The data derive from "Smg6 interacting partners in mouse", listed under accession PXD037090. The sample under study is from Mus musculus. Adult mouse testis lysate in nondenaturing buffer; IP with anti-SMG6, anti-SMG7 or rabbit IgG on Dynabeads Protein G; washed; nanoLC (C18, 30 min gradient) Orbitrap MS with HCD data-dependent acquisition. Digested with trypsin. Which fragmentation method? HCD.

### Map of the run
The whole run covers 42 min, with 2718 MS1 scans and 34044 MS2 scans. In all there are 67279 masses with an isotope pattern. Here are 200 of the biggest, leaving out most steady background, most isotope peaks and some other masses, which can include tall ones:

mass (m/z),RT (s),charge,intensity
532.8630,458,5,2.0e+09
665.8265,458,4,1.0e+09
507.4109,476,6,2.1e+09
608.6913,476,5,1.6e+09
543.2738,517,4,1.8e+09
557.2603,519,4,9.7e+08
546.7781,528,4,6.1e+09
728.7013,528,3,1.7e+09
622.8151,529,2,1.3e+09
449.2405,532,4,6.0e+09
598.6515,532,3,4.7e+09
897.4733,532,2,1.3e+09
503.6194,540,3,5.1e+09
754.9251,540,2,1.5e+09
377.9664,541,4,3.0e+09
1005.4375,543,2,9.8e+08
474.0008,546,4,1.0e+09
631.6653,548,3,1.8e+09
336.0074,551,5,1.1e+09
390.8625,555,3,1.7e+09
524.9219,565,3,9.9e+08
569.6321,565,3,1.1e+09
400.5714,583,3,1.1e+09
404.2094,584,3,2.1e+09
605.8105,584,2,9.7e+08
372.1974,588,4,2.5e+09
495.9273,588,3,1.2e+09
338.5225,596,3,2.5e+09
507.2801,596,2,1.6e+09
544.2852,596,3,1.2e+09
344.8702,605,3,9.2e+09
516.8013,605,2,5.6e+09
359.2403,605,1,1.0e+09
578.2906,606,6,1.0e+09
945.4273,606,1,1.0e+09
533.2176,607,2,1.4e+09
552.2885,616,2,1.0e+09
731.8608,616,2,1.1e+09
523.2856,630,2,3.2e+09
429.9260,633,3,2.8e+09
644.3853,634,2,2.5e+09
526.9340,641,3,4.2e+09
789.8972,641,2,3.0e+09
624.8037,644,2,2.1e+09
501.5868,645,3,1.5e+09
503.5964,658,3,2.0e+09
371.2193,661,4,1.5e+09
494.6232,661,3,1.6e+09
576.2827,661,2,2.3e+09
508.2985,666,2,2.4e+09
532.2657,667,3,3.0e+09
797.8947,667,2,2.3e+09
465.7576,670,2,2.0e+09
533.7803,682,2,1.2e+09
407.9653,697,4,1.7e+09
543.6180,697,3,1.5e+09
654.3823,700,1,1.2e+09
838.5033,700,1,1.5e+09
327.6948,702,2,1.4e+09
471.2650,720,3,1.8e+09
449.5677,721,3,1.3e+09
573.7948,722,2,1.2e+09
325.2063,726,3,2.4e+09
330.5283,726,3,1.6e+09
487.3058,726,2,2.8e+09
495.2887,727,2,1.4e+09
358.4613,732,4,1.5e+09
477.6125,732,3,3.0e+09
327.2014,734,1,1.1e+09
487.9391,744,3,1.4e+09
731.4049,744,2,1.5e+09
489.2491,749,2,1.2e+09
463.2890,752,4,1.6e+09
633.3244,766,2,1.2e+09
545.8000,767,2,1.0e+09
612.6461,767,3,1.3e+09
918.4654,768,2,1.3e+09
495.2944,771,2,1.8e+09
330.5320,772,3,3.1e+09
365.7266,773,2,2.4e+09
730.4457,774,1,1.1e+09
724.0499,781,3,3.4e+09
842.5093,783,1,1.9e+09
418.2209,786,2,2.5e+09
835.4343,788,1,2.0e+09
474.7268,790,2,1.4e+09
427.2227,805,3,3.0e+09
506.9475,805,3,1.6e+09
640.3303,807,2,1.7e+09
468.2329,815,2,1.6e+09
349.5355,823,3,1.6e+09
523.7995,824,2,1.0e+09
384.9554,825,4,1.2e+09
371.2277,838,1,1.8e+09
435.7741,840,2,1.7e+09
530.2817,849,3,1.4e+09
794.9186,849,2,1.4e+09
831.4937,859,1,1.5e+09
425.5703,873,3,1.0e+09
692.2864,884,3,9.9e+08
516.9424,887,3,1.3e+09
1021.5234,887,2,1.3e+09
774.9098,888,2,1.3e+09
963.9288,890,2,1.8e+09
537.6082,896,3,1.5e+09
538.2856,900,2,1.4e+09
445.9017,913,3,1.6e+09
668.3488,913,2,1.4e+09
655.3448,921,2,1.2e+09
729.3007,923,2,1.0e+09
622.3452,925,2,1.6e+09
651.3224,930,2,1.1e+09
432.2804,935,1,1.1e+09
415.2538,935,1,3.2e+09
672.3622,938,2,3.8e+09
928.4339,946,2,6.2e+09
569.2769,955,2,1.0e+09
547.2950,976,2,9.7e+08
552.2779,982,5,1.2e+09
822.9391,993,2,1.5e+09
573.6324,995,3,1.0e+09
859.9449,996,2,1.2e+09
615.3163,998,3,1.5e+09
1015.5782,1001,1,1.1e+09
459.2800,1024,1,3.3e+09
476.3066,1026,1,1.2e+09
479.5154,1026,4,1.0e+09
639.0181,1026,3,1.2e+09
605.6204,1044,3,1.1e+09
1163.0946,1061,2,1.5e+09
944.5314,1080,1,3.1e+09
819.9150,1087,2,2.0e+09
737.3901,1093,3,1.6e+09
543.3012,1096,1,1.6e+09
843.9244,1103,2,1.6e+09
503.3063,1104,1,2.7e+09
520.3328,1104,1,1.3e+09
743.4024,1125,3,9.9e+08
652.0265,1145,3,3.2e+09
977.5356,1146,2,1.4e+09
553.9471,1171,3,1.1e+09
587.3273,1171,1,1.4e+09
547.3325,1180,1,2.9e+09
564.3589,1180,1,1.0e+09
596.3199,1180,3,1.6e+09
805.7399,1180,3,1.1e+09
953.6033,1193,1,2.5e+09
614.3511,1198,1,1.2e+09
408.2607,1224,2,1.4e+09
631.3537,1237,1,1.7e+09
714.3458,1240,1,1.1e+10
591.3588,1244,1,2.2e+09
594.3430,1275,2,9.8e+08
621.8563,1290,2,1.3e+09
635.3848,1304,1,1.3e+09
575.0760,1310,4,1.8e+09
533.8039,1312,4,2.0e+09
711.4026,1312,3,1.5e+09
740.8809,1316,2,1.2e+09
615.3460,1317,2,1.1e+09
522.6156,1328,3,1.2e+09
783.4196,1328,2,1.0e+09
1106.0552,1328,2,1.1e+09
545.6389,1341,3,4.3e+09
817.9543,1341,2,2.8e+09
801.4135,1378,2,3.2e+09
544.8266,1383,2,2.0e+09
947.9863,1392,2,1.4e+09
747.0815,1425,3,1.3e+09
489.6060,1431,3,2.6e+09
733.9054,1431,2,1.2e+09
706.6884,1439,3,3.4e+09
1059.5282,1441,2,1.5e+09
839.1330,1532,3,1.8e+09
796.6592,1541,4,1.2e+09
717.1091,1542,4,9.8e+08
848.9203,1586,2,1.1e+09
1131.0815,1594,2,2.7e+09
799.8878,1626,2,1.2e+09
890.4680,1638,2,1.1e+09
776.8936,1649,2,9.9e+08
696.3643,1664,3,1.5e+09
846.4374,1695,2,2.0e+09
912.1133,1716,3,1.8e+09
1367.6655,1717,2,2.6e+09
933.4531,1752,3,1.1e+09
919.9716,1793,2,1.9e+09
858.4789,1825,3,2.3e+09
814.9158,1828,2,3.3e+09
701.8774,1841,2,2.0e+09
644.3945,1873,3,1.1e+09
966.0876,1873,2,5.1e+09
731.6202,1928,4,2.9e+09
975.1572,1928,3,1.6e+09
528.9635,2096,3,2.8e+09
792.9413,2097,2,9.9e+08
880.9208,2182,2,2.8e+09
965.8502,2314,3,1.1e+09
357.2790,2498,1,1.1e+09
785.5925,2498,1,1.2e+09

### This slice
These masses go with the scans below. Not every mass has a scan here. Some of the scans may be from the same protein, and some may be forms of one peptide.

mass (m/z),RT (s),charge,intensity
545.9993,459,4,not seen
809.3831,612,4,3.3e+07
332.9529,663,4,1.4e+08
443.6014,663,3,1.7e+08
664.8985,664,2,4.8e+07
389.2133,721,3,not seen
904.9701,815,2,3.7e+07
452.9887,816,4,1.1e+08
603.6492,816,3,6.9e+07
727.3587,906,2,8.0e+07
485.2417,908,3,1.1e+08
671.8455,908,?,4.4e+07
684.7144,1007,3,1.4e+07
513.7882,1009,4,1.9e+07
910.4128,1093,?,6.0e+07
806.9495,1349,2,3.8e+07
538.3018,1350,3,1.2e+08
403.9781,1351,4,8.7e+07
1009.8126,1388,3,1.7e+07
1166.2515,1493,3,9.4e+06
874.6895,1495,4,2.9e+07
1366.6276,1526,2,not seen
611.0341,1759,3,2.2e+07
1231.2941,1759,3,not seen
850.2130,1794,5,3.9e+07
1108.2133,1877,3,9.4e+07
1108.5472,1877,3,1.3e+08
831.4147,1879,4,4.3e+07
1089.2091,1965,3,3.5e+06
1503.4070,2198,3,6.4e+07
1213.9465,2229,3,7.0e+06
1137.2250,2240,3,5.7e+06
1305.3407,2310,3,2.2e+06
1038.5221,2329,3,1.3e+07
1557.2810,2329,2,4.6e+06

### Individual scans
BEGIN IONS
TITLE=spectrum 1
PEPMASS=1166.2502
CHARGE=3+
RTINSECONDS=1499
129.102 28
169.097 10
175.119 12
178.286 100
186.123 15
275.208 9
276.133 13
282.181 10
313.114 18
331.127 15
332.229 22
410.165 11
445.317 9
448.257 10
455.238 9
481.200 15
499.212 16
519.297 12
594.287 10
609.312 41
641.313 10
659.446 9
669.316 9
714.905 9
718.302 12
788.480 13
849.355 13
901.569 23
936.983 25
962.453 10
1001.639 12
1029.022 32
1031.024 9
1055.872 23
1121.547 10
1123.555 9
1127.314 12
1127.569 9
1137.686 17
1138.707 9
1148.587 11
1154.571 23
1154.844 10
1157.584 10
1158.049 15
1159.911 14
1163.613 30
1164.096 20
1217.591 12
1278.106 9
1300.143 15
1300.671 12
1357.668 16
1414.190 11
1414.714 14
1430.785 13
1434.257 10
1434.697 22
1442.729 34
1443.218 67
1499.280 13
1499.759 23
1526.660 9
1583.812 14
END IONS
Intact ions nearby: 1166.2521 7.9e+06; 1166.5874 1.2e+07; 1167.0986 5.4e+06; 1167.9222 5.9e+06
Call: ESNPALGIDC(cam)LHKGSNDMQYQHVIETLIGKK with an M+1 precursor [very strong]
From: T-complex protein 1 subunit epsilon (Cct5, P80316)
Ion assignments: 1442.729 y25²⁺, 1163.613 y20²⁺, 129.102 y1-H2O, 901.569 y8, 1055.872 y28³⁺, 332.229 y3, 313.114 b3-H2O, 1137.686 y10, 1357.668 y23²⁺, 499.212 b5, 481.200 b5-H2O, 1300.143 y22²⁺, 331.127 b3, 1159.911 prec-H2O³⁺, 1499.280 y26²⁺, 788.480 y7, 410.165 b4-H2O, 1414.190 y24²⁺, 594.287 b6-H2O, 282.181 PAL internal, 275.208 y2, 669.316 b7, 1031.024 y18²⁺, 445.317 y4, 659.446 y6, 714.905 y12²⁺

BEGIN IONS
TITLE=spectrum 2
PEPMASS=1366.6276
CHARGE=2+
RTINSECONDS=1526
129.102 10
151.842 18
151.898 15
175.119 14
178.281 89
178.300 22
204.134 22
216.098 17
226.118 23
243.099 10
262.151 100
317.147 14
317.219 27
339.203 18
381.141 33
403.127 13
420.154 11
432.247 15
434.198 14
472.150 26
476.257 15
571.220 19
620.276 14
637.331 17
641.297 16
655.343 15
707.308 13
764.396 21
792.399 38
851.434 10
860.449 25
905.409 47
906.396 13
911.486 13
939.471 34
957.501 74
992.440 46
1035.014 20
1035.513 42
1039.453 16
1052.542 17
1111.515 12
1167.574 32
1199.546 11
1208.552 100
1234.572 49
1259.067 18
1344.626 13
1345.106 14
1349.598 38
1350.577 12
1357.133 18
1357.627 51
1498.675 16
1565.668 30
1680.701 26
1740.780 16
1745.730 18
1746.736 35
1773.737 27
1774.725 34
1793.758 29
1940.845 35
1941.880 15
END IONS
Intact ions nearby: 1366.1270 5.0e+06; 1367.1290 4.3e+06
Call: SQTPQLHFLDTDDEISPTSWGDSR [very strong]
From: Telomerase-binding protein EST1A (Smg6, P61406)
Ion assignments: 1208.552 y21²⁺, 262.151 y2, 1357.627 prec-H2O²⁺, 1234.572 y11, 905.409 y8, 992.440 y9, 1035.513 b9-NH3, 1349.598 y12, 792.399 b7, 1940.845 y17, 939.471 b8, 1167.574 b10, 1565.668 y14, 1793.758 y16, 1680.701 y15, 226.118 PQ internal, 1259.067 y22²⁺, 339.203 PQL internal, 1052.542 b9, 637.331 b6-H2O, 216.098 b2, 1498.675 b13, 1039.453 y18²⁺, 476.257 PQLH internal, 655.343 b6, 175.119 y1, 434.198 y4, 317.147 b3, 620.276 y5, 707.308 y6, 1199.546 y21-H2O²⁺

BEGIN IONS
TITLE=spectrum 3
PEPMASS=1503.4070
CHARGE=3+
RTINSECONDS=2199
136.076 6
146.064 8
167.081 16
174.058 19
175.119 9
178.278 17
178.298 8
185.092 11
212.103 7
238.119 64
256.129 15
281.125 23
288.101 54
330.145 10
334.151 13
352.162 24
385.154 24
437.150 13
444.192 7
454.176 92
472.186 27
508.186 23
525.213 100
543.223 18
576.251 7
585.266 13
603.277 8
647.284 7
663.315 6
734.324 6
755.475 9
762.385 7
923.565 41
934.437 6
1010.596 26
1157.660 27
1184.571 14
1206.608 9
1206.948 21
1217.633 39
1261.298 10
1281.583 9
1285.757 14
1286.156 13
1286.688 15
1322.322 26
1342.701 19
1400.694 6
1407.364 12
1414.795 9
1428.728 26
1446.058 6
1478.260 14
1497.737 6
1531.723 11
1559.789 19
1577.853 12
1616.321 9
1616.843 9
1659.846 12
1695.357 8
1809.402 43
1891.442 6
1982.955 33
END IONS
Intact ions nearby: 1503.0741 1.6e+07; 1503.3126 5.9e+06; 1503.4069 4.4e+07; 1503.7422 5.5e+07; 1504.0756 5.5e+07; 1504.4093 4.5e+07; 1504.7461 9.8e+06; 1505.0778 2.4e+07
Call: unassigned

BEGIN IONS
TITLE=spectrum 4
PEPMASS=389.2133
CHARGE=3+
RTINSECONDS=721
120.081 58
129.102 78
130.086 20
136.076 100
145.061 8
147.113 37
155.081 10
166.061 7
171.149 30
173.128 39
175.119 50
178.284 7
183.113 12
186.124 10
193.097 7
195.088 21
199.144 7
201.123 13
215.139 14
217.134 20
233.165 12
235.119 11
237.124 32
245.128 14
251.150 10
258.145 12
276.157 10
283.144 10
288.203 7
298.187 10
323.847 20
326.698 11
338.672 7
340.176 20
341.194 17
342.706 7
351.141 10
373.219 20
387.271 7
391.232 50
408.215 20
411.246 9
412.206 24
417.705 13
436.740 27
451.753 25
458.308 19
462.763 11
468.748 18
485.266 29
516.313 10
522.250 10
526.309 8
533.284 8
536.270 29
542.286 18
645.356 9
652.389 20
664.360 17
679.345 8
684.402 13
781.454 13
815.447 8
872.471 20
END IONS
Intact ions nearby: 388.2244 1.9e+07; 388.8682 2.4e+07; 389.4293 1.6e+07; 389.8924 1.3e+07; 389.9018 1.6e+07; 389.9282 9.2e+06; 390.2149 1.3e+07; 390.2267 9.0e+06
Call: GSPFIKPYEK [strong]
From: Dynein axonemal heavy chain 7 (Dnah7b, L7N1Y0)
Ion assignments: 136.076 Y immonium, 129.102 y1-H2O, 120.081 F immonium, 147.113 y1, 536.270 y4, 436.740 b8-H2O²⁺, 130.086 y1-NH3, 872.471 b8-H2O, 341.194 y8³⁺, 664.360 y5, 258.145 y2-H2O, 462.763 y7²⁺, 276.157 y2, 145.061 b2

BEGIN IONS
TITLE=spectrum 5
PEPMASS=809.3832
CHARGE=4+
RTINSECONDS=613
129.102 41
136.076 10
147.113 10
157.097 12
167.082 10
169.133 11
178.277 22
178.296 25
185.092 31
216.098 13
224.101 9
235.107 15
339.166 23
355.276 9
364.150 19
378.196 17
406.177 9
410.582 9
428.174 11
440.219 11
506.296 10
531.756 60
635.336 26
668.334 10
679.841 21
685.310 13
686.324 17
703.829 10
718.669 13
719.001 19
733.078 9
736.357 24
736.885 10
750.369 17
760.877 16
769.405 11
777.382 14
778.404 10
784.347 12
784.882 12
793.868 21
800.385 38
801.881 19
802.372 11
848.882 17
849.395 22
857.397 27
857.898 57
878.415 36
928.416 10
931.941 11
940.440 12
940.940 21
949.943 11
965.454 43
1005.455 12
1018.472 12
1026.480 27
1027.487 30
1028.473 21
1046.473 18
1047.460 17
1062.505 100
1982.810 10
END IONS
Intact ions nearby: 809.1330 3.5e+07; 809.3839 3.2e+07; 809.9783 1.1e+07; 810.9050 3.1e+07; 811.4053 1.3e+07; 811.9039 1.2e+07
Call: no reliable match

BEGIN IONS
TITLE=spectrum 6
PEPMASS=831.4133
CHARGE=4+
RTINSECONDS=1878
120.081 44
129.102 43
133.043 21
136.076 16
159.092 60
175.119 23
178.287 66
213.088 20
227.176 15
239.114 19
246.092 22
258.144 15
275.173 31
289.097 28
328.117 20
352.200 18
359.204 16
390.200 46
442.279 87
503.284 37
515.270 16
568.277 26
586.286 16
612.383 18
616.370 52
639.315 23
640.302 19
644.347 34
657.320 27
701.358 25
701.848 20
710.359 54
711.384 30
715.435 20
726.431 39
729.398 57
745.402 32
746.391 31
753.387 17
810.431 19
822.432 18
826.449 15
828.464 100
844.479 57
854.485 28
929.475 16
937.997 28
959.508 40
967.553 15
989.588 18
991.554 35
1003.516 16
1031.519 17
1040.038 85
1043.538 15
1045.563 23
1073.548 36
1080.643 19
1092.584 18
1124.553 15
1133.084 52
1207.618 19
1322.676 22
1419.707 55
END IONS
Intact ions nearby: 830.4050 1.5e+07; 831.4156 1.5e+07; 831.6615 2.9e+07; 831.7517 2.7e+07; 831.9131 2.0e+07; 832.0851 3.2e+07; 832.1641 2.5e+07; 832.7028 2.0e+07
Call: ETGANLAIC(cam)QWGFDDEANHLLLQNGLPAVR [strong]
From: T-complex protein 1 subunit epsilon (Cct5, P80316)
Ion assignments: 442.279 y4, 1040.038 y19²⁺, 159.092 W immonium, 1133.084 y20²⁺, 120.081 F immonium, 726.431 y7, 937.997 y17²⁺, 854.485 y8, 657.320 b7, 568.277 b6-H2O, 175.119 y1, 639.315 b7-H2O, 133.043 C(cam) immonium, 213.088 b2-H2O, 1080.643 y10, 640.302 b7-NH3, 612.383 y6, 1031.519 y28³⁺, 753.387 b8-NH3, 929.475 y17-NH3²⁺, 586.286 b6, 1124.553 y20-NH3²⁺

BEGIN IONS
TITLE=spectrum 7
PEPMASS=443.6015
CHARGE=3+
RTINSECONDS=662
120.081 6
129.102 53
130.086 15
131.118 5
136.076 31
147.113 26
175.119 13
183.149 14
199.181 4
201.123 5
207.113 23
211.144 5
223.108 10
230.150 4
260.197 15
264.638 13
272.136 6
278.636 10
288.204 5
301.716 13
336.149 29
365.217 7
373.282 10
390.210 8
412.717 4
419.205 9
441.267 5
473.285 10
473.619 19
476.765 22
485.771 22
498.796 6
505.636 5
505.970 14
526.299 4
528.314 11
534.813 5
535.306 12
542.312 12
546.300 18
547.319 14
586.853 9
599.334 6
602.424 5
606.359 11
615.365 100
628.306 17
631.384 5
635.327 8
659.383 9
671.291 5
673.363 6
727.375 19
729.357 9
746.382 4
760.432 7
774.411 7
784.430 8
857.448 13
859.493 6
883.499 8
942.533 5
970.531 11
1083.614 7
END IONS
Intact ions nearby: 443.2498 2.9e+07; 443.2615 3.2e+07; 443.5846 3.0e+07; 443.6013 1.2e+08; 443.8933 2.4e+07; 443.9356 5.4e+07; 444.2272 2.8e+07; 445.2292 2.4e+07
Call: VGGRLEDTKLIK [very strong]
From: T-complex protein 1 subunit epsilon (Cct5, P80316)
Ion assignments: 615.365 y11²⁺, 129.102 a2, 147.113 y1, 727.375 b7, 260.197 y2, 130.086 y1-NH3, 301.716 y5²⁺, 535.306 b10²⁺, 606.359 y11-H2O²⁺, 373.282 y3, 586.853 y10²⁺, 602.424 y5, 526.299 b10-H2O²⁺

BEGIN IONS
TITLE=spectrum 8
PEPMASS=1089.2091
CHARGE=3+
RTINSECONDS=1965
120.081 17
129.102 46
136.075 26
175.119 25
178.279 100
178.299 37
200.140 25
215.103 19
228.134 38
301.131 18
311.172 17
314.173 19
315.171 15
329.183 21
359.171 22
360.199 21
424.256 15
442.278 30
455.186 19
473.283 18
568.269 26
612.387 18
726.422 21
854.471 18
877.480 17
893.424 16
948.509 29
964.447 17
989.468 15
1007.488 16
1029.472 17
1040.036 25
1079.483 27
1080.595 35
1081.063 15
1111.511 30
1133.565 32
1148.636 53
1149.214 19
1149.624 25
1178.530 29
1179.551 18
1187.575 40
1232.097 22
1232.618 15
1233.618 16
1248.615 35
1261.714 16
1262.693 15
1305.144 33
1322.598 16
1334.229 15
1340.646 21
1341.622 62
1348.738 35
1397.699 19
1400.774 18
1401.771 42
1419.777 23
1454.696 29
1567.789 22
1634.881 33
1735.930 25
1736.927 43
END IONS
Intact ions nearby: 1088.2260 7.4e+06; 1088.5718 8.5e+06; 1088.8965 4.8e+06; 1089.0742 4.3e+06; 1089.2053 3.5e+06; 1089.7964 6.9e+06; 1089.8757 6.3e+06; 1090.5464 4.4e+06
Compared with scan 6, the neutral mass is about 57.02 Da lighter. Recurring here: scan 6's y1, y4, y6, y7, y8 and y19²⁺.
Call: ETGANLAICQWGFDDEANHLLLQNGLPAVR [strong]
From: T-complex protein 1 subunit epsilon (Cct5, P80316)
Ion assignments: 1187.575 b11, 1248.615 y22²⁺, 1305.144 y23²⁺, 442.278 y4, 568.269 b6-H2O, 1040.036 y19²⁺, 175.119 y1, 1340.646 y24²⁺, 726.422 y7, 455.186 b5-H2O, 854.471 y8, 612.387 y6, 120.081 F immonium

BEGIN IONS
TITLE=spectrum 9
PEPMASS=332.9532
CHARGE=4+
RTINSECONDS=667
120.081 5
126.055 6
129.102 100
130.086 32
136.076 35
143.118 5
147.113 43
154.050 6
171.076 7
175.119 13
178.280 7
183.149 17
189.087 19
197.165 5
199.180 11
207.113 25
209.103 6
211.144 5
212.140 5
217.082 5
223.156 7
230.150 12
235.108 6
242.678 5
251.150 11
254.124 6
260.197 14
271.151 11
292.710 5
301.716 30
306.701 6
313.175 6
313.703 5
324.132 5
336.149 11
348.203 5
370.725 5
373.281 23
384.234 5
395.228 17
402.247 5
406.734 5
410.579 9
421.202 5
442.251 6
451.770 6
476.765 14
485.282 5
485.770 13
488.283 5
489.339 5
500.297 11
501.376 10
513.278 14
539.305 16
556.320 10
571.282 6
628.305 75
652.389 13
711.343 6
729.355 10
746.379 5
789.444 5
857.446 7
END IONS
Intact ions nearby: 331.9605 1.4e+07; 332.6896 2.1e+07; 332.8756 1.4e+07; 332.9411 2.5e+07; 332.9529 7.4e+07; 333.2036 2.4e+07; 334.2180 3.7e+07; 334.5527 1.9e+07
Same neutral mass as scan 7, at another charge and at about the same time. The peaks in common include that scan's y1, y2, y3 and y5²⁺.
Call: VGGRLEDTKLIK [very strong]
From: T-complex protein 1 subunit epsilon (Cct5, P80316)
Ion assignments: 129.102 a2, 147.113 y1, 130.086 y1-NH3, 301.716 y5²⁺, 373.281 y3, 260.197 y2, 271.151 GGR internal, 501.376 y4, 410.579 y11³⁺, 292.710 y5-H2O²⁺, 384.234 GGRL internal, 242.678 y4-NH3²⁺

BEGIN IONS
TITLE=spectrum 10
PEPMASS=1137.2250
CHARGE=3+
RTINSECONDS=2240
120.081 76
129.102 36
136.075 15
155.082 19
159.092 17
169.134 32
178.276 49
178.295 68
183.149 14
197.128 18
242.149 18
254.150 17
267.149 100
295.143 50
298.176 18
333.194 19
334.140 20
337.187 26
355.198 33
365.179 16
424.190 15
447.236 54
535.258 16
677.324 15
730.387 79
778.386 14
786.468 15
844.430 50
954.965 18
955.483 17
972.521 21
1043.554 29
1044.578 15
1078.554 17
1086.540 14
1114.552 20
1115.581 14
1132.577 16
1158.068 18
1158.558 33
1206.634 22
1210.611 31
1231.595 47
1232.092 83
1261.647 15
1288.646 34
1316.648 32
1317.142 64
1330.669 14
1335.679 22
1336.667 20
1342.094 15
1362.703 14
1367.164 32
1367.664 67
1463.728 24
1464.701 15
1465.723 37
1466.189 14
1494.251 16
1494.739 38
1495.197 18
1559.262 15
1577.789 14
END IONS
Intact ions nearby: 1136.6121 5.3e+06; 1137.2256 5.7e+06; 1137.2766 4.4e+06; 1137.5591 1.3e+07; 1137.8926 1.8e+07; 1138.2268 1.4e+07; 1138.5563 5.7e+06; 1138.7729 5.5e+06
Call: FFEGPVTGIFSGYVNSMLQEYAKNPSVNWK [very strong]
From: Exportin-2 (Cse1l, Q9ERK4)
Ion assignments: 267.149 a2, 1232.092 y21²⁺ 13C, 730.387 y6, 120.081 F immonium, 1367.664 y24²⁺ 13C, 1317.142 y23²⁺ 13C, 447.236 y3, 295.143 b2, 844.430 y7, 1231.595 y21²⁺, 129.102 y1-H2O, 355.198 GPVT internal, 1367.164 y24²⁺, 1316.648 y23²⁺, 169.134 PV-CO internal, 1043.554 y9, 1463.728 y12, 1335.679 y11, 1206.634 y10, 972.521 y8, 1114.552 y19²⁺, 334.140 FEG internal, 333.194 y2, 155.082 GP internal, 298.176 PVT internal, 242.149 LQ internal, 197.128 PV internal, 954.965 y16²⁺, 1158.068 y20²⁺, 254.150 GPV internal, 955.483 y8-NH3, 159.092 W immonium, 677.324 b6, 136.075 Y immonium, 424.190 b3, 778.386 b7

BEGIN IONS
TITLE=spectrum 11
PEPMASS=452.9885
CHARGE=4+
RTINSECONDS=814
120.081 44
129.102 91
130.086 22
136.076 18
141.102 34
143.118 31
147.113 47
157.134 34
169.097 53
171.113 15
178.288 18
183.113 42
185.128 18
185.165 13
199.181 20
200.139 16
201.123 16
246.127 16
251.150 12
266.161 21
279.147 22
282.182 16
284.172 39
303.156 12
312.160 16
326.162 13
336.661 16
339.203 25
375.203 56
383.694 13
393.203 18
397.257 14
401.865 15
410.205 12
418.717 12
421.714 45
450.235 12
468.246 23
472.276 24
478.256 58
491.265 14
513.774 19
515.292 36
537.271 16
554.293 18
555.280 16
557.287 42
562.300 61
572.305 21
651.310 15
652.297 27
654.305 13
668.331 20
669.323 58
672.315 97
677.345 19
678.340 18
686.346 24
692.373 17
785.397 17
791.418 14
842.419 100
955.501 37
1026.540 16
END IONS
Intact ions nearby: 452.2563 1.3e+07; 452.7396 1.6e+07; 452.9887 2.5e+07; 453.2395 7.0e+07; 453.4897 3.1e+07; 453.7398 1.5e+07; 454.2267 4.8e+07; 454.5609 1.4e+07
Call: QVKESNPALGIDC(cam)LHK [very strong]
From: T-complex protein 1 subunit epsilon (Cct5, P80316)
Ion assignments: 842.419 y7, 672.315 y5, 129.102 y1-H2O, 562.300 y10²⁺, 669.323 b6-NH3, 478.256 y8²⁺, 375.203 y10³⁺, 169.097 PA internal, 147.113 y1, 421.714 y7²⁺, 557.287 y4, 284.172 y2, 955.501 y8, 157.134 AL-CO internal, 141.102 PA-CO internal, 143.118 LG-CO internal, 339.203 b3-NH3, 686.346 b6, 468.246 b4-NH3, 130.086 y1-NH3, 279.147 y4²⁺, 572.305 b5, 266.161 y2-H2O, 668.331 b6-H2O, 513.774 y9²⁺, 554.293 b5-H2O, 393.203 y6²⁺, 185.128 AL internal, 785.397 y6, 555.280 b5-NH3, 336.661 y5²⁺, 1026.540 y9, 282.182 PAL internal, 200.139 a2, 171.113 LG internal, 397.257 y3, 654.305 y5-H2O, 383.694 b7-NH3²⁺, 418.717 b8-H2O²⁺, 251.150 LH internal

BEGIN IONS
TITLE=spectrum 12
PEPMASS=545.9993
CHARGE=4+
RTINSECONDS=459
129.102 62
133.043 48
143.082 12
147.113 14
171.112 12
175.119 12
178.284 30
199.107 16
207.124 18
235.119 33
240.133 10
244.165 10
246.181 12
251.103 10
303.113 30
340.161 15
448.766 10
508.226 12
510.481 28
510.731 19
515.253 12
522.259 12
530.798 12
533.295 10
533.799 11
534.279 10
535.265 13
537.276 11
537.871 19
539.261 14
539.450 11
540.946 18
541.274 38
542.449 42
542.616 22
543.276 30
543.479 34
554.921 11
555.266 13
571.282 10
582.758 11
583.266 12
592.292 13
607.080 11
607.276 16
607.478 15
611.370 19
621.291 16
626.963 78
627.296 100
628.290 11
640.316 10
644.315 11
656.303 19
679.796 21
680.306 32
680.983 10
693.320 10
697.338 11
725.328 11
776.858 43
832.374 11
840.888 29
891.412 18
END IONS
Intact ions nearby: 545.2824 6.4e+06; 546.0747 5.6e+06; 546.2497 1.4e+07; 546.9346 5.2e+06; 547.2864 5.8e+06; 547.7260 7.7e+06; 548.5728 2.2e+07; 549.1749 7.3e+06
Call: AAC(cam)PTQGGNSRAPGAEDEGHAK [strong]
From: WD repeat-containing protein 53 (Wdr53, Q9DB94)
Ion assignments: 627.296 y19³⁺ 13C, 626.963 y19³⁺, 129.102 y1-H2O, 133.043 C(cam) immonium, 776.858 y16²⁺, 541.274 y5, 680.306 y20³⁺, 303.113 b3, 840.888 y17²⁺, 510.481 y20⁴⁺, 510.731 y20⁴⁺ 13C, 656.303 y6, 891.412 y18²⁺, 147.113 y1, 143.082 b2, 832.374 y17-NH3²⁺

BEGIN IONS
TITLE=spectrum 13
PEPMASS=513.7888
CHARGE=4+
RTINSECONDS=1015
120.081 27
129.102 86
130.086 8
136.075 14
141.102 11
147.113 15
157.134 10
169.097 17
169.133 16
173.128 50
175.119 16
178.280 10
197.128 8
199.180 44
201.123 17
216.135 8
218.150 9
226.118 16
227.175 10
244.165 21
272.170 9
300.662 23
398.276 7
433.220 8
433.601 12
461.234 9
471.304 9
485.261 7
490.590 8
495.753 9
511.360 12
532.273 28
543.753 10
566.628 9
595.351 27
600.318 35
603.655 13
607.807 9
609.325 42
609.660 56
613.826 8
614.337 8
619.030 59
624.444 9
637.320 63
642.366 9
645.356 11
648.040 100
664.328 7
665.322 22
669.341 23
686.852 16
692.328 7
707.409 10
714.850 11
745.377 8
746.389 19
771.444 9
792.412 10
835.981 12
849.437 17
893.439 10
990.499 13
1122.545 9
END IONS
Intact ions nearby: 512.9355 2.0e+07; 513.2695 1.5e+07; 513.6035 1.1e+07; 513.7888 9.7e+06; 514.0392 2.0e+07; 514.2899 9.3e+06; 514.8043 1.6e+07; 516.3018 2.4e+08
Call: LIKGVIVDKDFSHPQMPK [very strong]
From: T-complex protein 1 subunit epsilon (Cct5, P80316)
Ion assignments: 129.102 y1-H2O, 609.660 y16³⁺ 13C, 199.180 a2, 609.325 y16³⁺, 600.318 y5, 120.081 F immonium, 300.662 y5²⁺, 665.322 y11²⁺, 244.165 y2, 849.437 y15²⁺, 169.133 b3-H2O²⁺, 147.113 y1, 511.360 b5, 714.850 y12²⁺, 543.753 y9²⁺, 227.175 b2, 624.444 b6, 607.807 y10²⁺, 566.628 y15³⁺, 130.086 y1-NH3, 398.276 IKGV internal

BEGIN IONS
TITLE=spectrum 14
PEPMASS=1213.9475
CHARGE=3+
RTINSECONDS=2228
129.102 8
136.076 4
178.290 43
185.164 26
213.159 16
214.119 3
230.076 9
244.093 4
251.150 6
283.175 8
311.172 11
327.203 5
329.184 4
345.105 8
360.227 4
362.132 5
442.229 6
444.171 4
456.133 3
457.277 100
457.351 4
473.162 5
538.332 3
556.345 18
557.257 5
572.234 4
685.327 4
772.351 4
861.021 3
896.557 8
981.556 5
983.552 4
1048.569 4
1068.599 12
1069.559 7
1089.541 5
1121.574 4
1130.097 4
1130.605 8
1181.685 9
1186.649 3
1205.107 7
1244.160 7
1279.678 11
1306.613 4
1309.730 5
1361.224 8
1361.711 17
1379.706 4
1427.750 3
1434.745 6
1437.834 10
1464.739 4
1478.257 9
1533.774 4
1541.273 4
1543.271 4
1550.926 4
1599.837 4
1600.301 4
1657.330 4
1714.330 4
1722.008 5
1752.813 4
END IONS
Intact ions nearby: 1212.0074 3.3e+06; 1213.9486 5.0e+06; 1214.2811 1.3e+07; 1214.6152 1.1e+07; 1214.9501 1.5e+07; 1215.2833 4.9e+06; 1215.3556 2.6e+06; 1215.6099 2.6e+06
Call: IVNDDQSFYADIYMEDGLIKQIGDNLIVPGGVK [very strong]
From: Dihydropyrimidinase-related protein 3 (Dpysl3, Q62188)
Ion assignments: 457.277 y5, 185.164 a2, 556.345 y6, 213.159 b2, 1068.599 y11, 1279.678 y24²⁺, 311.172 VPGG internal, 1437.834 y14, 1478.257 y27²⁺, 1181.685 y12, 230.076 ND internal, 129.102 y1-H2O, 345.105 NDD internal, 896.557 y9, 1361.224 y25²⁺, 1130.605 y21²⁺ 13C, 1244.160 y23²⁺, 1434.745 y26²⁺, 442.229 b4, 1309.730 y13, 473.162 NDDQ internal, 327.203 b3, 557.257 b5, 136.076 Y immonium, 1130.097 y21²⁺, 1550.926 y15, 1714.330 y31²⁺, 444.171 VNDD internal, 1533.774 y28-NH3²⁺, 1657.330 y30²⁺, 360.227 y4, 1306.613 b23-NH3²⁺, 1048.569 y20²⁺, 244.093 DQ internal, 772.351 b7, 1186.649 y22²⁺, 214.119 VN internal, 861.021 y17²⁺

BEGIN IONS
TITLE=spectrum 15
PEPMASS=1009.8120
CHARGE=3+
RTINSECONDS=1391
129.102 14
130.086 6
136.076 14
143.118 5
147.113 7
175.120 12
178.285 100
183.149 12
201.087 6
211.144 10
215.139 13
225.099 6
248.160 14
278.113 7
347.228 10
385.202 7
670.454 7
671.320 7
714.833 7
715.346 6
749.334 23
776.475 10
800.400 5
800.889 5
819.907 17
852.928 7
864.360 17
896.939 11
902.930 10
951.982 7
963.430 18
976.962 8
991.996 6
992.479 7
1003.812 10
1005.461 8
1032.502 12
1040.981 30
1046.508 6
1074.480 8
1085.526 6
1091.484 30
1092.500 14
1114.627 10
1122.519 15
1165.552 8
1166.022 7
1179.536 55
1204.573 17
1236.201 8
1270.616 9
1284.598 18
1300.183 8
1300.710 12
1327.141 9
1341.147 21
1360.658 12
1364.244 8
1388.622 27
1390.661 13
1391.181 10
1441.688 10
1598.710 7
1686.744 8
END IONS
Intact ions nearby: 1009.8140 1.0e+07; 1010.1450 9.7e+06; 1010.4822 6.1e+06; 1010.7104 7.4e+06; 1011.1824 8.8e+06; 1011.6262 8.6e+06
Call: EILDAMNRDC(cam)GIPLSHLQVDGGMTNNR with an M+1 precursor [strong]
From: Glycerol kinase 2 (Gk2, Q9WU65)
Ion assignments: 1091.484 y10, 1388.622 b12, 749.334 y7, 963.430 y9, 864.360 y8, 1204.573 y11, 819.907 y15²⁺, 215.139 a2, 1032.502 b18²⁺, 175.120 y1, 1003.812 prec-NH3³⁺, 902.930 b16-H2O²⁺, 714.833 y13²⁺, 671.320 y12²⁺

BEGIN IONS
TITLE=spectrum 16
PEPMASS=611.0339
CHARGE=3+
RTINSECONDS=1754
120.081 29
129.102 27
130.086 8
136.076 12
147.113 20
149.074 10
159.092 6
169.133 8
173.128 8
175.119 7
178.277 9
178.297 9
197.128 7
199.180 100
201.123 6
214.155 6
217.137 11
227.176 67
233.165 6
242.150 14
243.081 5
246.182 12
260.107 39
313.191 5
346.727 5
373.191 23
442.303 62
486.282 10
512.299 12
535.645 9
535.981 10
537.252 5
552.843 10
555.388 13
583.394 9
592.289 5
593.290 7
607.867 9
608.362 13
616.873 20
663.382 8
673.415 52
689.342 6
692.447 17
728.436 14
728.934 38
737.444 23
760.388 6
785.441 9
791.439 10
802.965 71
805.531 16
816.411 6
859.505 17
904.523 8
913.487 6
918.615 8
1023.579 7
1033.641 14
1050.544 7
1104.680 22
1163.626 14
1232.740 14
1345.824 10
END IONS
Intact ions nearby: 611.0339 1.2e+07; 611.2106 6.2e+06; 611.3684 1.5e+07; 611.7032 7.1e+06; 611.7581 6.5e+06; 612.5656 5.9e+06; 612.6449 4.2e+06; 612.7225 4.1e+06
Call: ILMQLQADILHIPVVK [very strong]
From: Glycerol kinase 2 (Gk2, Q9WU65)
Ion assignments: 199.180 a2, 802.965 y14²⁺, 227.176 b2, 442.303 y4, 673.415 y12²⁺, 260.107 MQ internal, 728.934 y13-NH3²⁺, 129.102 y1-H2O, 737.444 y13²⁺, 373.191 LMQ internal, 1104.680 y10, 616.873 y11²⁺, 147.113 y1, 692.447 y6, 859.505 y15²⁺, 805.531 y7, 1033.641 y9, 1232.740 y11, 728.436 y13-H2O²⁺, 242.150 QL internal, 555.388 y5, 608.362 y11-NH3²⁺, 246.182 y2, 552.843 y10²⁺, 1345.824 y12, 535.981 y14³⁺ 13C, 535.645 y14³⁺, 607.867 y11-H2O²⁺, 130.086 y1-NH3, 169.133 PV-CO internal, 173.128 y3²⁺, 918.615 y8, 197.128 PV internal, 214.155 QL-CO internal, 913.487 b8, 346.727 y6²⁺

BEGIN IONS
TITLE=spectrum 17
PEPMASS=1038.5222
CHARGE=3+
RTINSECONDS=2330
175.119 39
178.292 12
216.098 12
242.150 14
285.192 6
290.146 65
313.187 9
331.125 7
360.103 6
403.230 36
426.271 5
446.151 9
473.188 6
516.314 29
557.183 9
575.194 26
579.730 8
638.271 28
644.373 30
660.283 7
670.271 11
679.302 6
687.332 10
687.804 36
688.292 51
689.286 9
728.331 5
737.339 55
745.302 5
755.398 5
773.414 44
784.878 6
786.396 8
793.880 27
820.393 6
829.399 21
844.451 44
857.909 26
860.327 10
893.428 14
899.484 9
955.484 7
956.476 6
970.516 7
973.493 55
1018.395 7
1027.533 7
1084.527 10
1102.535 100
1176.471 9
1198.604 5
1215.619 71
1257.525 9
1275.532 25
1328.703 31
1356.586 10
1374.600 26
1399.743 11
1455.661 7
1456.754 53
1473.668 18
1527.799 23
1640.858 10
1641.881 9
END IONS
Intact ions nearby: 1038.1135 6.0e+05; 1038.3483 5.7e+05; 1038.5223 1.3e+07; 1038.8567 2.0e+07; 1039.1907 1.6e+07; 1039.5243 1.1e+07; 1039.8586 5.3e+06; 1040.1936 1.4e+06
Call: SQDDEIGDGTTGVVVLAGALLEEAEQLLDR [very strong]
From: T-complex protein 1 subunit epsilon (Cct5, P80316)
Ion assignments: 1102.535 y9, 1215.619 y10, 290.146 y2, 973.493 y8, 1456.754 y13, 844.451 y7, 773.414 y6, 175.119 y1, 403.230 y3, 1328.703 y11, 644.373 y5, 516.314 y4, 1374.600 b14, 575.194 b5, 1275.532 b13, 1527.799 y14, 1473.668 b15, 242.150 QL internal, 216.098 b2, 1399.743 y12, 670.271 b6-H2O, 1084.527 y9-H2O, 860.327 b8, 1356.586 b14-H2O, 1176.471 b12, 557.183 b5-H2O, 446.151 b4, 1257.525 b13-H2O, 313.187 LAGA internal, 1018.395 b10, 1455.661 b15-H2O, 955.484 y8-H2O, 331.125 b3, 473.188 DDEI internal, 956.476 y8-NH3, 360.103 DDE internal, 755.398 y6-H2O, 745.302 b7, 1198.604 y10-NH3

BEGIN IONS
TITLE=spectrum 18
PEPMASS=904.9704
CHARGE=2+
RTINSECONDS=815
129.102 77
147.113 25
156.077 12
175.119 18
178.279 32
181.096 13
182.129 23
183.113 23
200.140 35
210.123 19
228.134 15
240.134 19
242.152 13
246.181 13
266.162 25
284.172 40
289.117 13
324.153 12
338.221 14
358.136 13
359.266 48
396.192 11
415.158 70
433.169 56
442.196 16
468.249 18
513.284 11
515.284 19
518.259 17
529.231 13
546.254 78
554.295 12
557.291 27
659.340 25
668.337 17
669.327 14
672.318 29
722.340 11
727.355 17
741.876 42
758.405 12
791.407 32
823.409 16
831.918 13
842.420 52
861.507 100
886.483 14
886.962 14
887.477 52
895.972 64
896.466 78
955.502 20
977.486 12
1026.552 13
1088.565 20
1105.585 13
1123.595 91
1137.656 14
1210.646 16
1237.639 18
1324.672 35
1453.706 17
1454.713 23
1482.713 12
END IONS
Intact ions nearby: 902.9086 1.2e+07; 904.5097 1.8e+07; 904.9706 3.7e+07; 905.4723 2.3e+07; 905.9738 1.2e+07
Same neutral mass as scan 11, at another charge and at about the same time. Shared peaks include scan 11's y1, y2, y4, y5, y7, y8 and y9.
Call: QVKESNPALGIDC(cam)LHK [very strong]
From: T-complex protein 1 subunit epsilon (Cct5, P80316)
Ion assignments: 1123.595 y10, 896.466 prec-NH3²⁺, 129.102 y1-H2O, 895.972 prec-H2O²⁺, 842.420 y7, 284.172 y2, 200.140 a2, 1324.672 y12, 791.407 y14²⁺, 672.318 y5, 557.291 y4, 266.162 y2-H2O, 147.113 y1, 1454.713 y13 13C, 955.502 y8, 210.123 b2-H2O, 468.249 b4-NH3, 1237.639 y11, 668.337 b6-H2O, 727.355 y13²⁺, 1453.706 y13, 823.409 b15-NH3²⁺, 228.134 b2, 338.221 b3-H2O, 669.327 b6-NH3, 831.918 b15²⁺, 1026.552 y9, 1105.585 y10-H2O, 242.152 ALG internal, 554.295 b5-H2O

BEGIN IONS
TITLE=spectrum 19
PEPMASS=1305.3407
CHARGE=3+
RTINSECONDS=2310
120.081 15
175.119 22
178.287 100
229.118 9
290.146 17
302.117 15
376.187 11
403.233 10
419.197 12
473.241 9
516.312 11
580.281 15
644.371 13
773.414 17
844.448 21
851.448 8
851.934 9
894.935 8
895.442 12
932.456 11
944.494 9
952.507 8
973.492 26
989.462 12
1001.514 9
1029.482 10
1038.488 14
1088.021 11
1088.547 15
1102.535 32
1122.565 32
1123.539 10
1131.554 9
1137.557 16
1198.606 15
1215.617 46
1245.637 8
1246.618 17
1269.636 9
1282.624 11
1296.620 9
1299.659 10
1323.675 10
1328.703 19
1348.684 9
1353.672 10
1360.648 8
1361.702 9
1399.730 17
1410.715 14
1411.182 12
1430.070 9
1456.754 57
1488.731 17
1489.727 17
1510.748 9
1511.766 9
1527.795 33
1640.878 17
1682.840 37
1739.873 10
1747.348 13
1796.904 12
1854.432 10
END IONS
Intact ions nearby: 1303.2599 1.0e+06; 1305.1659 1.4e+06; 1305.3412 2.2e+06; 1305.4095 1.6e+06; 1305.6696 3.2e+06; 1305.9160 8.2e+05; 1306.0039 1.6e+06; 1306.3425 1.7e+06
Relative to scan 17, the neutral mass is about 800.46 Da heavier. Recurring here: that scan's y7, y8, y9, y10, y11, y12, y13 and y14.
Call: LMVELSKSQDDEIGDGTTGVVVLAGALLEEAEQLLDR [very strong]
From: T-complex protein 1 subunit epsilon (Cct5, P80316)
Ion assignments: 1456.754 y13, 1215.617 y10, 1527.795 y14, 1102.535 y9, 973.492 y8, 175.119 y1, 844.448 y7, 1328.703 y11, 1640.878 y15, 773.414 y6, 290.146 y2, 1489.727 b13 13C, 1488.731 b13, 1399.730 y12, 1137.557 b22²⁺, 1038.488 b20²⁺, 644.371 y5, 516.312 y4, 1088.021 b21²⁺, 1029.482 b20-H2O²⁺, 1299.659 prec-NH3³⁺, 403.233 y3, 473.241 b4, 229.118 VE internal

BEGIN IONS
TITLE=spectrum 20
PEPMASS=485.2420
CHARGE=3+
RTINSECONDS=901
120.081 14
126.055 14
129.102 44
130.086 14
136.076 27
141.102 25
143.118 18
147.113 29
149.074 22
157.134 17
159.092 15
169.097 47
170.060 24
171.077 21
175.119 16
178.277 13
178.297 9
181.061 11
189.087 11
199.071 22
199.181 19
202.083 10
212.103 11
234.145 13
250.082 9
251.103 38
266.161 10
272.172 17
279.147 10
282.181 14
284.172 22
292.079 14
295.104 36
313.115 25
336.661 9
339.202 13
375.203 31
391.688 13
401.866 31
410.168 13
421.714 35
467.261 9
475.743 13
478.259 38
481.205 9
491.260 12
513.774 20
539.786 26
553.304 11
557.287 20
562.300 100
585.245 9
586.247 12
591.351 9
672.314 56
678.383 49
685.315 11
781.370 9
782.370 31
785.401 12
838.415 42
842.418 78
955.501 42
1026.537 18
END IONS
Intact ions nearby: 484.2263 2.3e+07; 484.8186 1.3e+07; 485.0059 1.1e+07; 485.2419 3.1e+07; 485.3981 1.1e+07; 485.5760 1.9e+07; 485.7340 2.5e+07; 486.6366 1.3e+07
Against scan 11, the neutral mass is about 355.22 Da lighter. Recurring here: scan 11's y7, y7²⁺, y8, y8²⁺, y9, y9²⁺, y10²⁺ and y10³⁺.
Call: ESNPALGIDC(cam)LHK [very strong]
From: T-complex protein 1 subunit epsilon (Cct5, P80316)
Ion assignments: 562.300 y10²⁺, 842.418 y7, 672.314 y5, 169.097 PA internal, 129.102 y1-H2O, 955.501 y8, 478.259 y8²⁺, 421.714 y7²⁺, 375.203 y10³⁺, 147.113 y1, 313.115 b3-H2O, 141.102 PA-CO internal, 284.172 y2, 199.071 b2-H2O, 557.287 y4, 513.774 y9²⁺, 1026.537 y9, 282.181 PAL internal, 130.086 y1-NH3, 339.202 PALG internal, 410.168 b4-H2O, 785.401 y6, 189.087 a2, 212.103 NP internal, 279.147 y4²⁺, 266.161 y2-H2O, 202.083 SN internal, 336.661 y5²⁺, 481.205 b5-H2O

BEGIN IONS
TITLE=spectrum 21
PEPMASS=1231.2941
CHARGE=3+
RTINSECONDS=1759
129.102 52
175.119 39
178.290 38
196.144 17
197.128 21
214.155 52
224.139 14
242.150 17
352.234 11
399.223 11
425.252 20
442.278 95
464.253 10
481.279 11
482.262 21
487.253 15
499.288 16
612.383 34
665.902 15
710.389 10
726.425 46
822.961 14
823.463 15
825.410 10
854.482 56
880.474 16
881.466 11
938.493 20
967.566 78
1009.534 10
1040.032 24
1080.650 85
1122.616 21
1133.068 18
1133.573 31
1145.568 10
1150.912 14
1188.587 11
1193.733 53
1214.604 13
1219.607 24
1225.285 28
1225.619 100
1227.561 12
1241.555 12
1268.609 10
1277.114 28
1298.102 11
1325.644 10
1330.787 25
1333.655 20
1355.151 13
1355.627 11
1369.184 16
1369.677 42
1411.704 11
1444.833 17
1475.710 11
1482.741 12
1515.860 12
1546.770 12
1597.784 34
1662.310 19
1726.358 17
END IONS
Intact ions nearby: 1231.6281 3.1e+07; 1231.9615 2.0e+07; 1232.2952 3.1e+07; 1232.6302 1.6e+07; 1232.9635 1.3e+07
Compared with scan 6, this peptide measures about 369.24 Da heavier. Recurring here: that scan's y1, y4, y6, y7, y8, y10, y19²⁺ and y20²⁺.
Call: QIKETGANLAIC(cam)QWGFDDEANHLLLQNGLPAVR [very strong]
From: T-complex protein 1 subunit epsilon (Cct5, P80316)
Ion assignments: 1225.619 prec-NH3³⁺, 442.278 y4, 1080.650 y10, 967.566 y9, 854.482 y8, 1193.733 y11, 214.155 a2, 726.425 y7, 1369.677 y24²⁺ 13C, 175.119 y1, 612.383 y6, 1133.573 y20²⁺ 13C, 1225.285 prec-H2O³⁺, 1277.114 y22²⁺, 1330.787 y12, 1040.032 y19²⁺, 1122.616 b11-NH3, 482.262 b4-NH3, 938.493 b9-NH3, 1333.655 y23²⁺, 425.252 y4-NH3, 1133.068 y20²⁺, 1444.833 y13, 242.150 b2, 1369.184 y24²⁺, 499.288 b4, 880.474 y16²⁺, 823.463 y15²⁺ 13C, 665.902 y12²⁺, 224.139 b2-H2O, 822.961 y15²⁺, 1150.912 y31³⁺, 1482.741 y26²⁺, 1241.555 b22-NH3²⁺, 1546.770 y28²⁺, 1515.860 y14, 1298.102 b23-NH3²⁺, 1188.587 y21-NH3²⁺, 352.234 b3-H2O, 481.279 b4-H2O, 1009.534 b10-NH3, 710.389 b7-H2O, 825.410 b8-NH3, 1268.609 y22-NH3²⁺

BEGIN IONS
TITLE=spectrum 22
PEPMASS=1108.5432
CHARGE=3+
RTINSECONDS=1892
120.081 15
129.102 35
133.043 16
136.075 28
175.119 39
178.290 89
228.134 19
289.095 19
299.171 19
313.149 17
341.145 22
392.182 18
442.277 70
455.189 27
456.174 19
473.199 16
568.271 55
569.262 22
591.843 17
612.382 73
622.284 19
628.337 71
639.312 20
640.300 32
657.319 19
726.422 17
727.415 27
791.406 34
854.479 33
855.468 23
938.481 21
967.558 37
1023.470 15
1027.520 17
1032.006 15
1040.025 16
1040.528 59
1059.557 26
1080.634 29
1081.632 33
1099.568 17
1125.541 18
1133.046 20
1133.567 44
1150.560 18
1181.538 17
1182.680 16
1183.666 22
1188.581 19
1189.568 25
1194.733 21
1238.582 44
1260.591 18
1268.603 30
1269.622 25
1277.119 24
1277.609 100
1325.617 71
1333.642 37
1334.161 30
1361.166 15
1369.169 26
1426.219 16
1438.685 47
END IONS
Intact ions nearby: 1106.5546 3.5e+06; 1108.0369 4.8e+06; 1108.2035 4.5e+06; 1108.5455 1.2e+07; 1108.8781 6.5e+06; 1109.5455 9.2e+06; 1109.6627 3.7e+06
Call: ETGANLAIC(cam)QWGFDDEANHLLLQN(deam)GLPAVR [weak]; alternatively ETGANLAIC(cam)QWGFDDEAN(deam)HLLLQNGLPAVR [very weak]; alternatively ETGANLAIC(cam)QWGFDDEANHLLLQ(deam)NGLPAVR [very weak]
Same sequence; the site is what is uncertain.
From: T-complex protein 1 subunit epsilon (Cct5, P80316), if the peptide is right
Ion assignments for the first candidate: 1277.609 y22²⁺, 612.382 y6, 442.277 y4, 1040.528 y19²⁺, 568.271 b6-H2O, 1133.567 y20²⁺, 175.119 y1, 1081.632 y10, 640.300 b7-NH3, 1334.161 y23²⁺, 1268.603 y22-H2O²⁺, 455.189 b5-H2O, 727.415 y7, 855.468 y8, 569.262 b6-NH3, 341.145 b4-H2O, 938.481 y17²⁺, 639.312 b7-H2O, 228.134 NL internal, 299.171 ANL internal, 657.319 b7, 1188.581 y21-H2O²⁺, 289.095 C(cam)Q internal, 456.174 b5-NH3, 1426.219 y25²⁺, 473.199 b5, 133.043 C(cam) immonium, 1361.166 y24-NH3²⁺, 120.081 F immonium, 1032.006 y19-NH3²⁺

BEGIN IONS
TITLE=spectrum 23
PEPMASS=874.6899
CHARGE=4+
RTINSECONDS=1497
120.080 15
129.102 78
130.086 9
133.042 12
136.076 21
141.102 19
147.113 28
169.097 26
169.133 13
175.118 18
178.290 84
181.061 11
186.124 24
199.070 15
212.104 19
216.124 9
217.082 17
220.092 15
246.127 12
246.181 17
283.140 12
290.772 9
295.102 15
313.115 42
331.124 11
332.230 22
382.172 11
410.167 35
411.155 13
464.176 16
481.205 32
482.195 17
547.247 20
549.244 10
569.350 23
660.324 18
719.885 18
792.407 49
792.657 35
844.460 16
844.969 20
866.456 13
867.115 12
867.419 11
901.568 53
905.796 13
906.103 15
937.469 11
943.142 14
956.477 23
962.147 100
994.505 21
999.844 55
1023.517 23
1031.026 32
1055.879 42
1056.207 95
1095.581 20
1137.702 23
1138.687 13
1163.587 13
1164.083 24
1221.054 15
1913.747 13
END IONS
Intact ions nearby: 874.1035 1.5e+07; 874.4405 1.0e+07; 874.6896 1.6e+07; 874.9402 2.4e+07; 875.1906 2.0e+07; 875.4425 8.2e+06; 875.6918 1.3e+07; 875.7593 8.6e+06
Call: ESNPALGIDC(cam)LHKGSNDMQYQHVIETLIGKK [strong]
From: T-complex protein 1 subunit epsilon (Cct5, P80316)
Ion assignments: 962.147 y25³⁺, 1056.207 y28³⁺ 13C, 129.102 y1-H2O, 999.844 y26³⁺, 901.568 y8, 1055.879 y28³⁺, 313.115 b3-H2O, 410.167 b4-H2O, 1031.026 y18²⁺, 481.205 b5-H2O, 147.113 y1, 169.097 PA internal, 1164.083 y20²⁺ 13C, 186.124 KG internal, 1023.517 y27³⁺, 569.350 y10²⁺, 1137.702 y10, 332.230 y3, 136.076 Y immonium, 844.969 y14²⁺ 13C, 141.102 PA-CO internal, 212.104 NP internal, 217.082 b2, 482.195 b5-NH3, 844.460 y14²⁺, 199.070 b2-H2O, 943.142 y24³⁺, 1163.587 y20²⁺, 411.155 b4-NH3, 283.140 NPA internal, 867.115 y22³⁺, 133.042 C(cam) immonium, 331.124 b3, 130.086 y1-NH3

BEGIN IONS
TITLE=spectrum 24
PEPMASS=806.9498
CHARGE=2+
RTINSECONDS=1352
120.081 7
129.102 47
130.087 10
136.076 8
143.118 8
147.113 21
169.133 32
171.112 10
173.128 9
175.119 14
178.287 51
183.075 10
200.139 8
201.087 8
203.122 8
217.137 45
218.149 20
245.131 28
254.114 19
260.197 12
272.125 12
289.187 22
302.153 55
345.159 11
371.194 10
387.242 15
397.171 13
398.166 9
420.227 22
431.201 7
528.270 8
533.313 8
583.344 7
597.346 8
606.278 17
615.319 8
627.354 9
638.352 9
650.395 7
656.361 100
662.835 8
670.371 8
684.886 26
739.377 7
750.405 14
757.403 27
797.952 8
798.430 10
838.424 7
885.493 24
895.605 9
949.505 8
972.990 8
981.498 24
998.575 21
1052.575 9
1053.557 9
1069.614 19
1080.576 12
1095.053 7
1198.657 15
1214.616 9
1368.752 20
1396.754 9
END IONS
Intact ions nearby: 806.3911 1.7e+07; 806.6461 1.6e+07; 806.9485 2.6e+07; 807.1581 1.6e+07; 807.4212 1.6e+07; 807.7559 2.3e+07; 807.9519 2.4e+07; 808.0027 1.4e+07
Call: LMGLEALKSHIMAAK [very strong]
From: T-complex protein 1 subunit epsilon (Cct5, P80316)
Ion assignments: 302.153 b3, 129.102 y1-H2O, 217.137 a2, 245.131 b2, 757.403 y7, 684.886 y13²⁺, 885.493 y8, 289.187 y3, 420.227 y4, 147.113 y1, 998.575 y9, 1368.752 y13, 218.149 y2, 1069.614 y10, 1198.657 y11, 750.405 y14²⁺, 1080.576 b10, 130.087 y1-NH3, 371.194 GLEA internal, 183.075 EA-H2O internal, 798.430 prec-NH3²⁺, 171.112 GL internal, 1052.575 y10-NH3, 143.118 GL-CO internal, 615.319 b6, 200.139 y2-H2O, 670.371 y6, 597.346 b11²⁺, 797.952 prec-H2O²⁺, 201.087 EA internal, 533.313 y5

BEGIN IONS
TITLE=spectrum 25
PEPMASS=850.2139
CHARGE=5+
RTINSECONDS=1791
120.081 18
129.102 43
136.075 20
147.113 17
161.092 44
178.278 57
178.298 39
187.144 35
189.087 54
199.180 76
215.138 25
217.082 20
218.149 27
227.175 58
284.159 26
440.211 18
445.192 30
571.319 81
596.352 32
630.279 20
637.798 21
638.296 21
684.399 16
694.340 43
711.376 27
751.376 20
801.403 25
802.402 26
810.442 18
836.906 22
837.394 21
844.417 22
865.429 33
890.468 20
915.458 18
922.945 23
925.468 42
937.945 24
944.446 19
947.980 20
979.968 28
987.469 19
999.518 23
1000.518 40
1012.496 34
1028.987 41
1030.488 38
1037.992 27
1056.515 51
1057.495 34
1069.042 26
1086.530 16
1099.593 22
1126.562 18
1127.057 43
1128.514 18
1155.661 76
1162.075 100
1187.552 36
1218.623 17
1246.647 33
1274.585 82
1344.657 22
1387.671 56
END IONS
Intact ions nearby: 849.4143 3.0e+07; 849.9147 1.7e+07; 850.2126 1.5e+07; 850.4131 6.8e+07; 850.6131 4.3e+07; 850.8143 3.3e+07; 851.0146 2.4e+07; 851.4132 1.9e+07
Call: TSLGPNGLDKMMVDKDGDVTITNDGATILSMMDVDHQIAK [very strong]
From: T-complex protein 1 subunit epsilon (Cct5, P80316)
Ion assignments: 1274.585 y11, 199.180 IL-CO internal, 227.175 IL internal, 1387.671 y12, 189.087 b2, 1056.515 y9, 161.092 a2, 694.340 y12²⁺, 129.102 y1-H2O, 925.468 y8, 1028.987 b20-H2O²⁺, 1030.488 y19²⁺, 1187.552 y10, 187.144 TI-CO internal, 865.429 y16²⁺, 596.352 y5, 979.968 y18²⁺, 711.376 y6, 218.149 y2, 1037.992 b20²⁺, 284.159 b3-H2O, 801.403 y14²⁺, 215.138 TI internal, 922.945 y17²⁺, 1344.657 b13, 638.296 y11²⁺ 13C, 637.798 y11²⁺, 987.469 b19²⁺, 810.442 y7, 147.113 y1

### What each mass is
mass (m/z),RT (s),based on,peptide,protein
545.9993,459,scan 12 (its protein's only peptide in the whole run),AAC(cam)PTQGGNSRAPGAEDEGHAK,Wdr53 (rests on one peptide)
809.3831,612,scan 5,unknown,-
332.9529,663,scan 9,VGGRLEDTKLIK,Cct5
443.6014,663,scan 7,VGGRLEDTKLIK,Cct5
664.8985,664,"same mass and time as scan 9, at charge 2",VGGRLEDTKLIK,Cct5
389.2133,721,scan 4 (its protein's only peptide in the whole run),GSPFIKPYEK,Dnah7b (rests on one peptide)
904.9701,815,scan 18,QVKESNPALGIDC(cam)LHK,Cct5
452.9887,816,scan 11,QVKESNPALGIDC(cam)LHK,Cct5
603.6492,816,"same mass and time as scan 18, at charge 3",QVKESNPALGIDC(cam)LHK,Cct5
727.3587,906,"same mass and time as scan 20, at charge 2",ESNPALGIDC(cam)LHK,Cct5
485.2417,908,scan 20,ESNPALGIDC(cam)LHK,Cct5
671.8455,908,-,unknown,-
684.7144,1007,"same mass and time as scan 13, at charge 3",LIKGVIVDKDFSHPQMPK,Cct5
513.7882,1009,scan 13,LIKGVIVDKDFSHPQMPK,Cct5
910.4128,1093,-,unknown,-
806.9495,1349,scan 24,LMGLEALKSHIMAAK,Cct5
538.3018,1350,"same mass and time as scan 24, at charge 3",LMGLEALKSHIMAAK,Cct5
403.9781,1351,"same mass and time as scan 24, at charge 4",LMGLEALKSHIMAAK,Cct5
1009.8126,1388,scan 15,EILDAMNRDC(cam)GIPLSHLQVDGGMTNNR with an M+1 precursor,Gk2
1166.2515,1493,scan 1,ESNPALGIDC(cam)LHKGSNDMQYQHVIETLIGKK with an M+1 precursor,Cct5
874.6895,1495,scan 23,ESNPALGIDC(cam)LHKGSNDMQYQHVIETLIGKK,Cct5
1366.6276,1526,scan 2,SQTPQLHFLDTDDEISPTSWGDSR,Smg6
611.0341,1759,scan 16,ILMQLQADILHIPVVK,Gk2
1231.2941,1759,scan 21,QIKETGANLAIC(cam)QWGFDDEANHLLLQNGLPAVR,Cct5
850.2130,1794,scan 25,TSLGPNGLDKMMVDKDGDVTITNDGATILSMMDVDHQIAK,Cct5
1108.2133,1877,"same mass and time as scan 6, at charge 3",ETGANLAIC(cam)QWGFDDEANHLLLQNGLPAVR,Cct5
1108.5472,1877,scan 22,ETGANLAIC(cam)QWGFDDEANHLLLQN(deam)GLPAVR (only a guess),"Cct5, if the peptide is right"
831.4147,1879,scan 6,ETGANLAIC(cam)QWGFDDEANHLLLQNGLPAVR,Cct5
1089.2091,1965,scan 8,ETGANLAICQWGFDDEANHLLLQNGLPAVR,Cct5
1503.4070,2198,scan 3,unknown,-
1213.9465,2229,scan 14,IVNDDQSFYADIYMEDGLIKQIGDNLIVPGGVK,Dpysl3
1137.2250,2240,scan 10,FFEGPVTGIFSGYVNSMLQEYAKNPSVNWK,Cse1l
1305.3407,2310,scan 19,LMVELSKSQDDEIGDGTTGVVVLAGALLEEAEQLLDR,Cct5
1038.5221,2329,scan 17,SQDDEIGDGTTGVVVLAGALLEEAEQLLDR,Cct5
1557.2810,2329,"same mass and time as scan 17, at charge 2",SQDDEIGDGTTGVVVLAGALLEEAEQLLDR,Cct5

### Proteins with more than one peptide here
- Scans 1, 6, 7, 8, 9, 11, 13, 17, 18, 19, 20, 21, 23, 24 and 25: 11 peptides of T-complex protein 1 subunit epsilon (Cct5, P80316). These scans cover residues 28-42, 50-126, 215-241, 291-323 and 481-514 of its 541 residues. Scan 22 may belong here too.
- Scans 15 and 16: 2 peptides of Glycerol kinase 2 (Gk2, Q9WU65). These scans cover residues 406-448 of its 554 residues.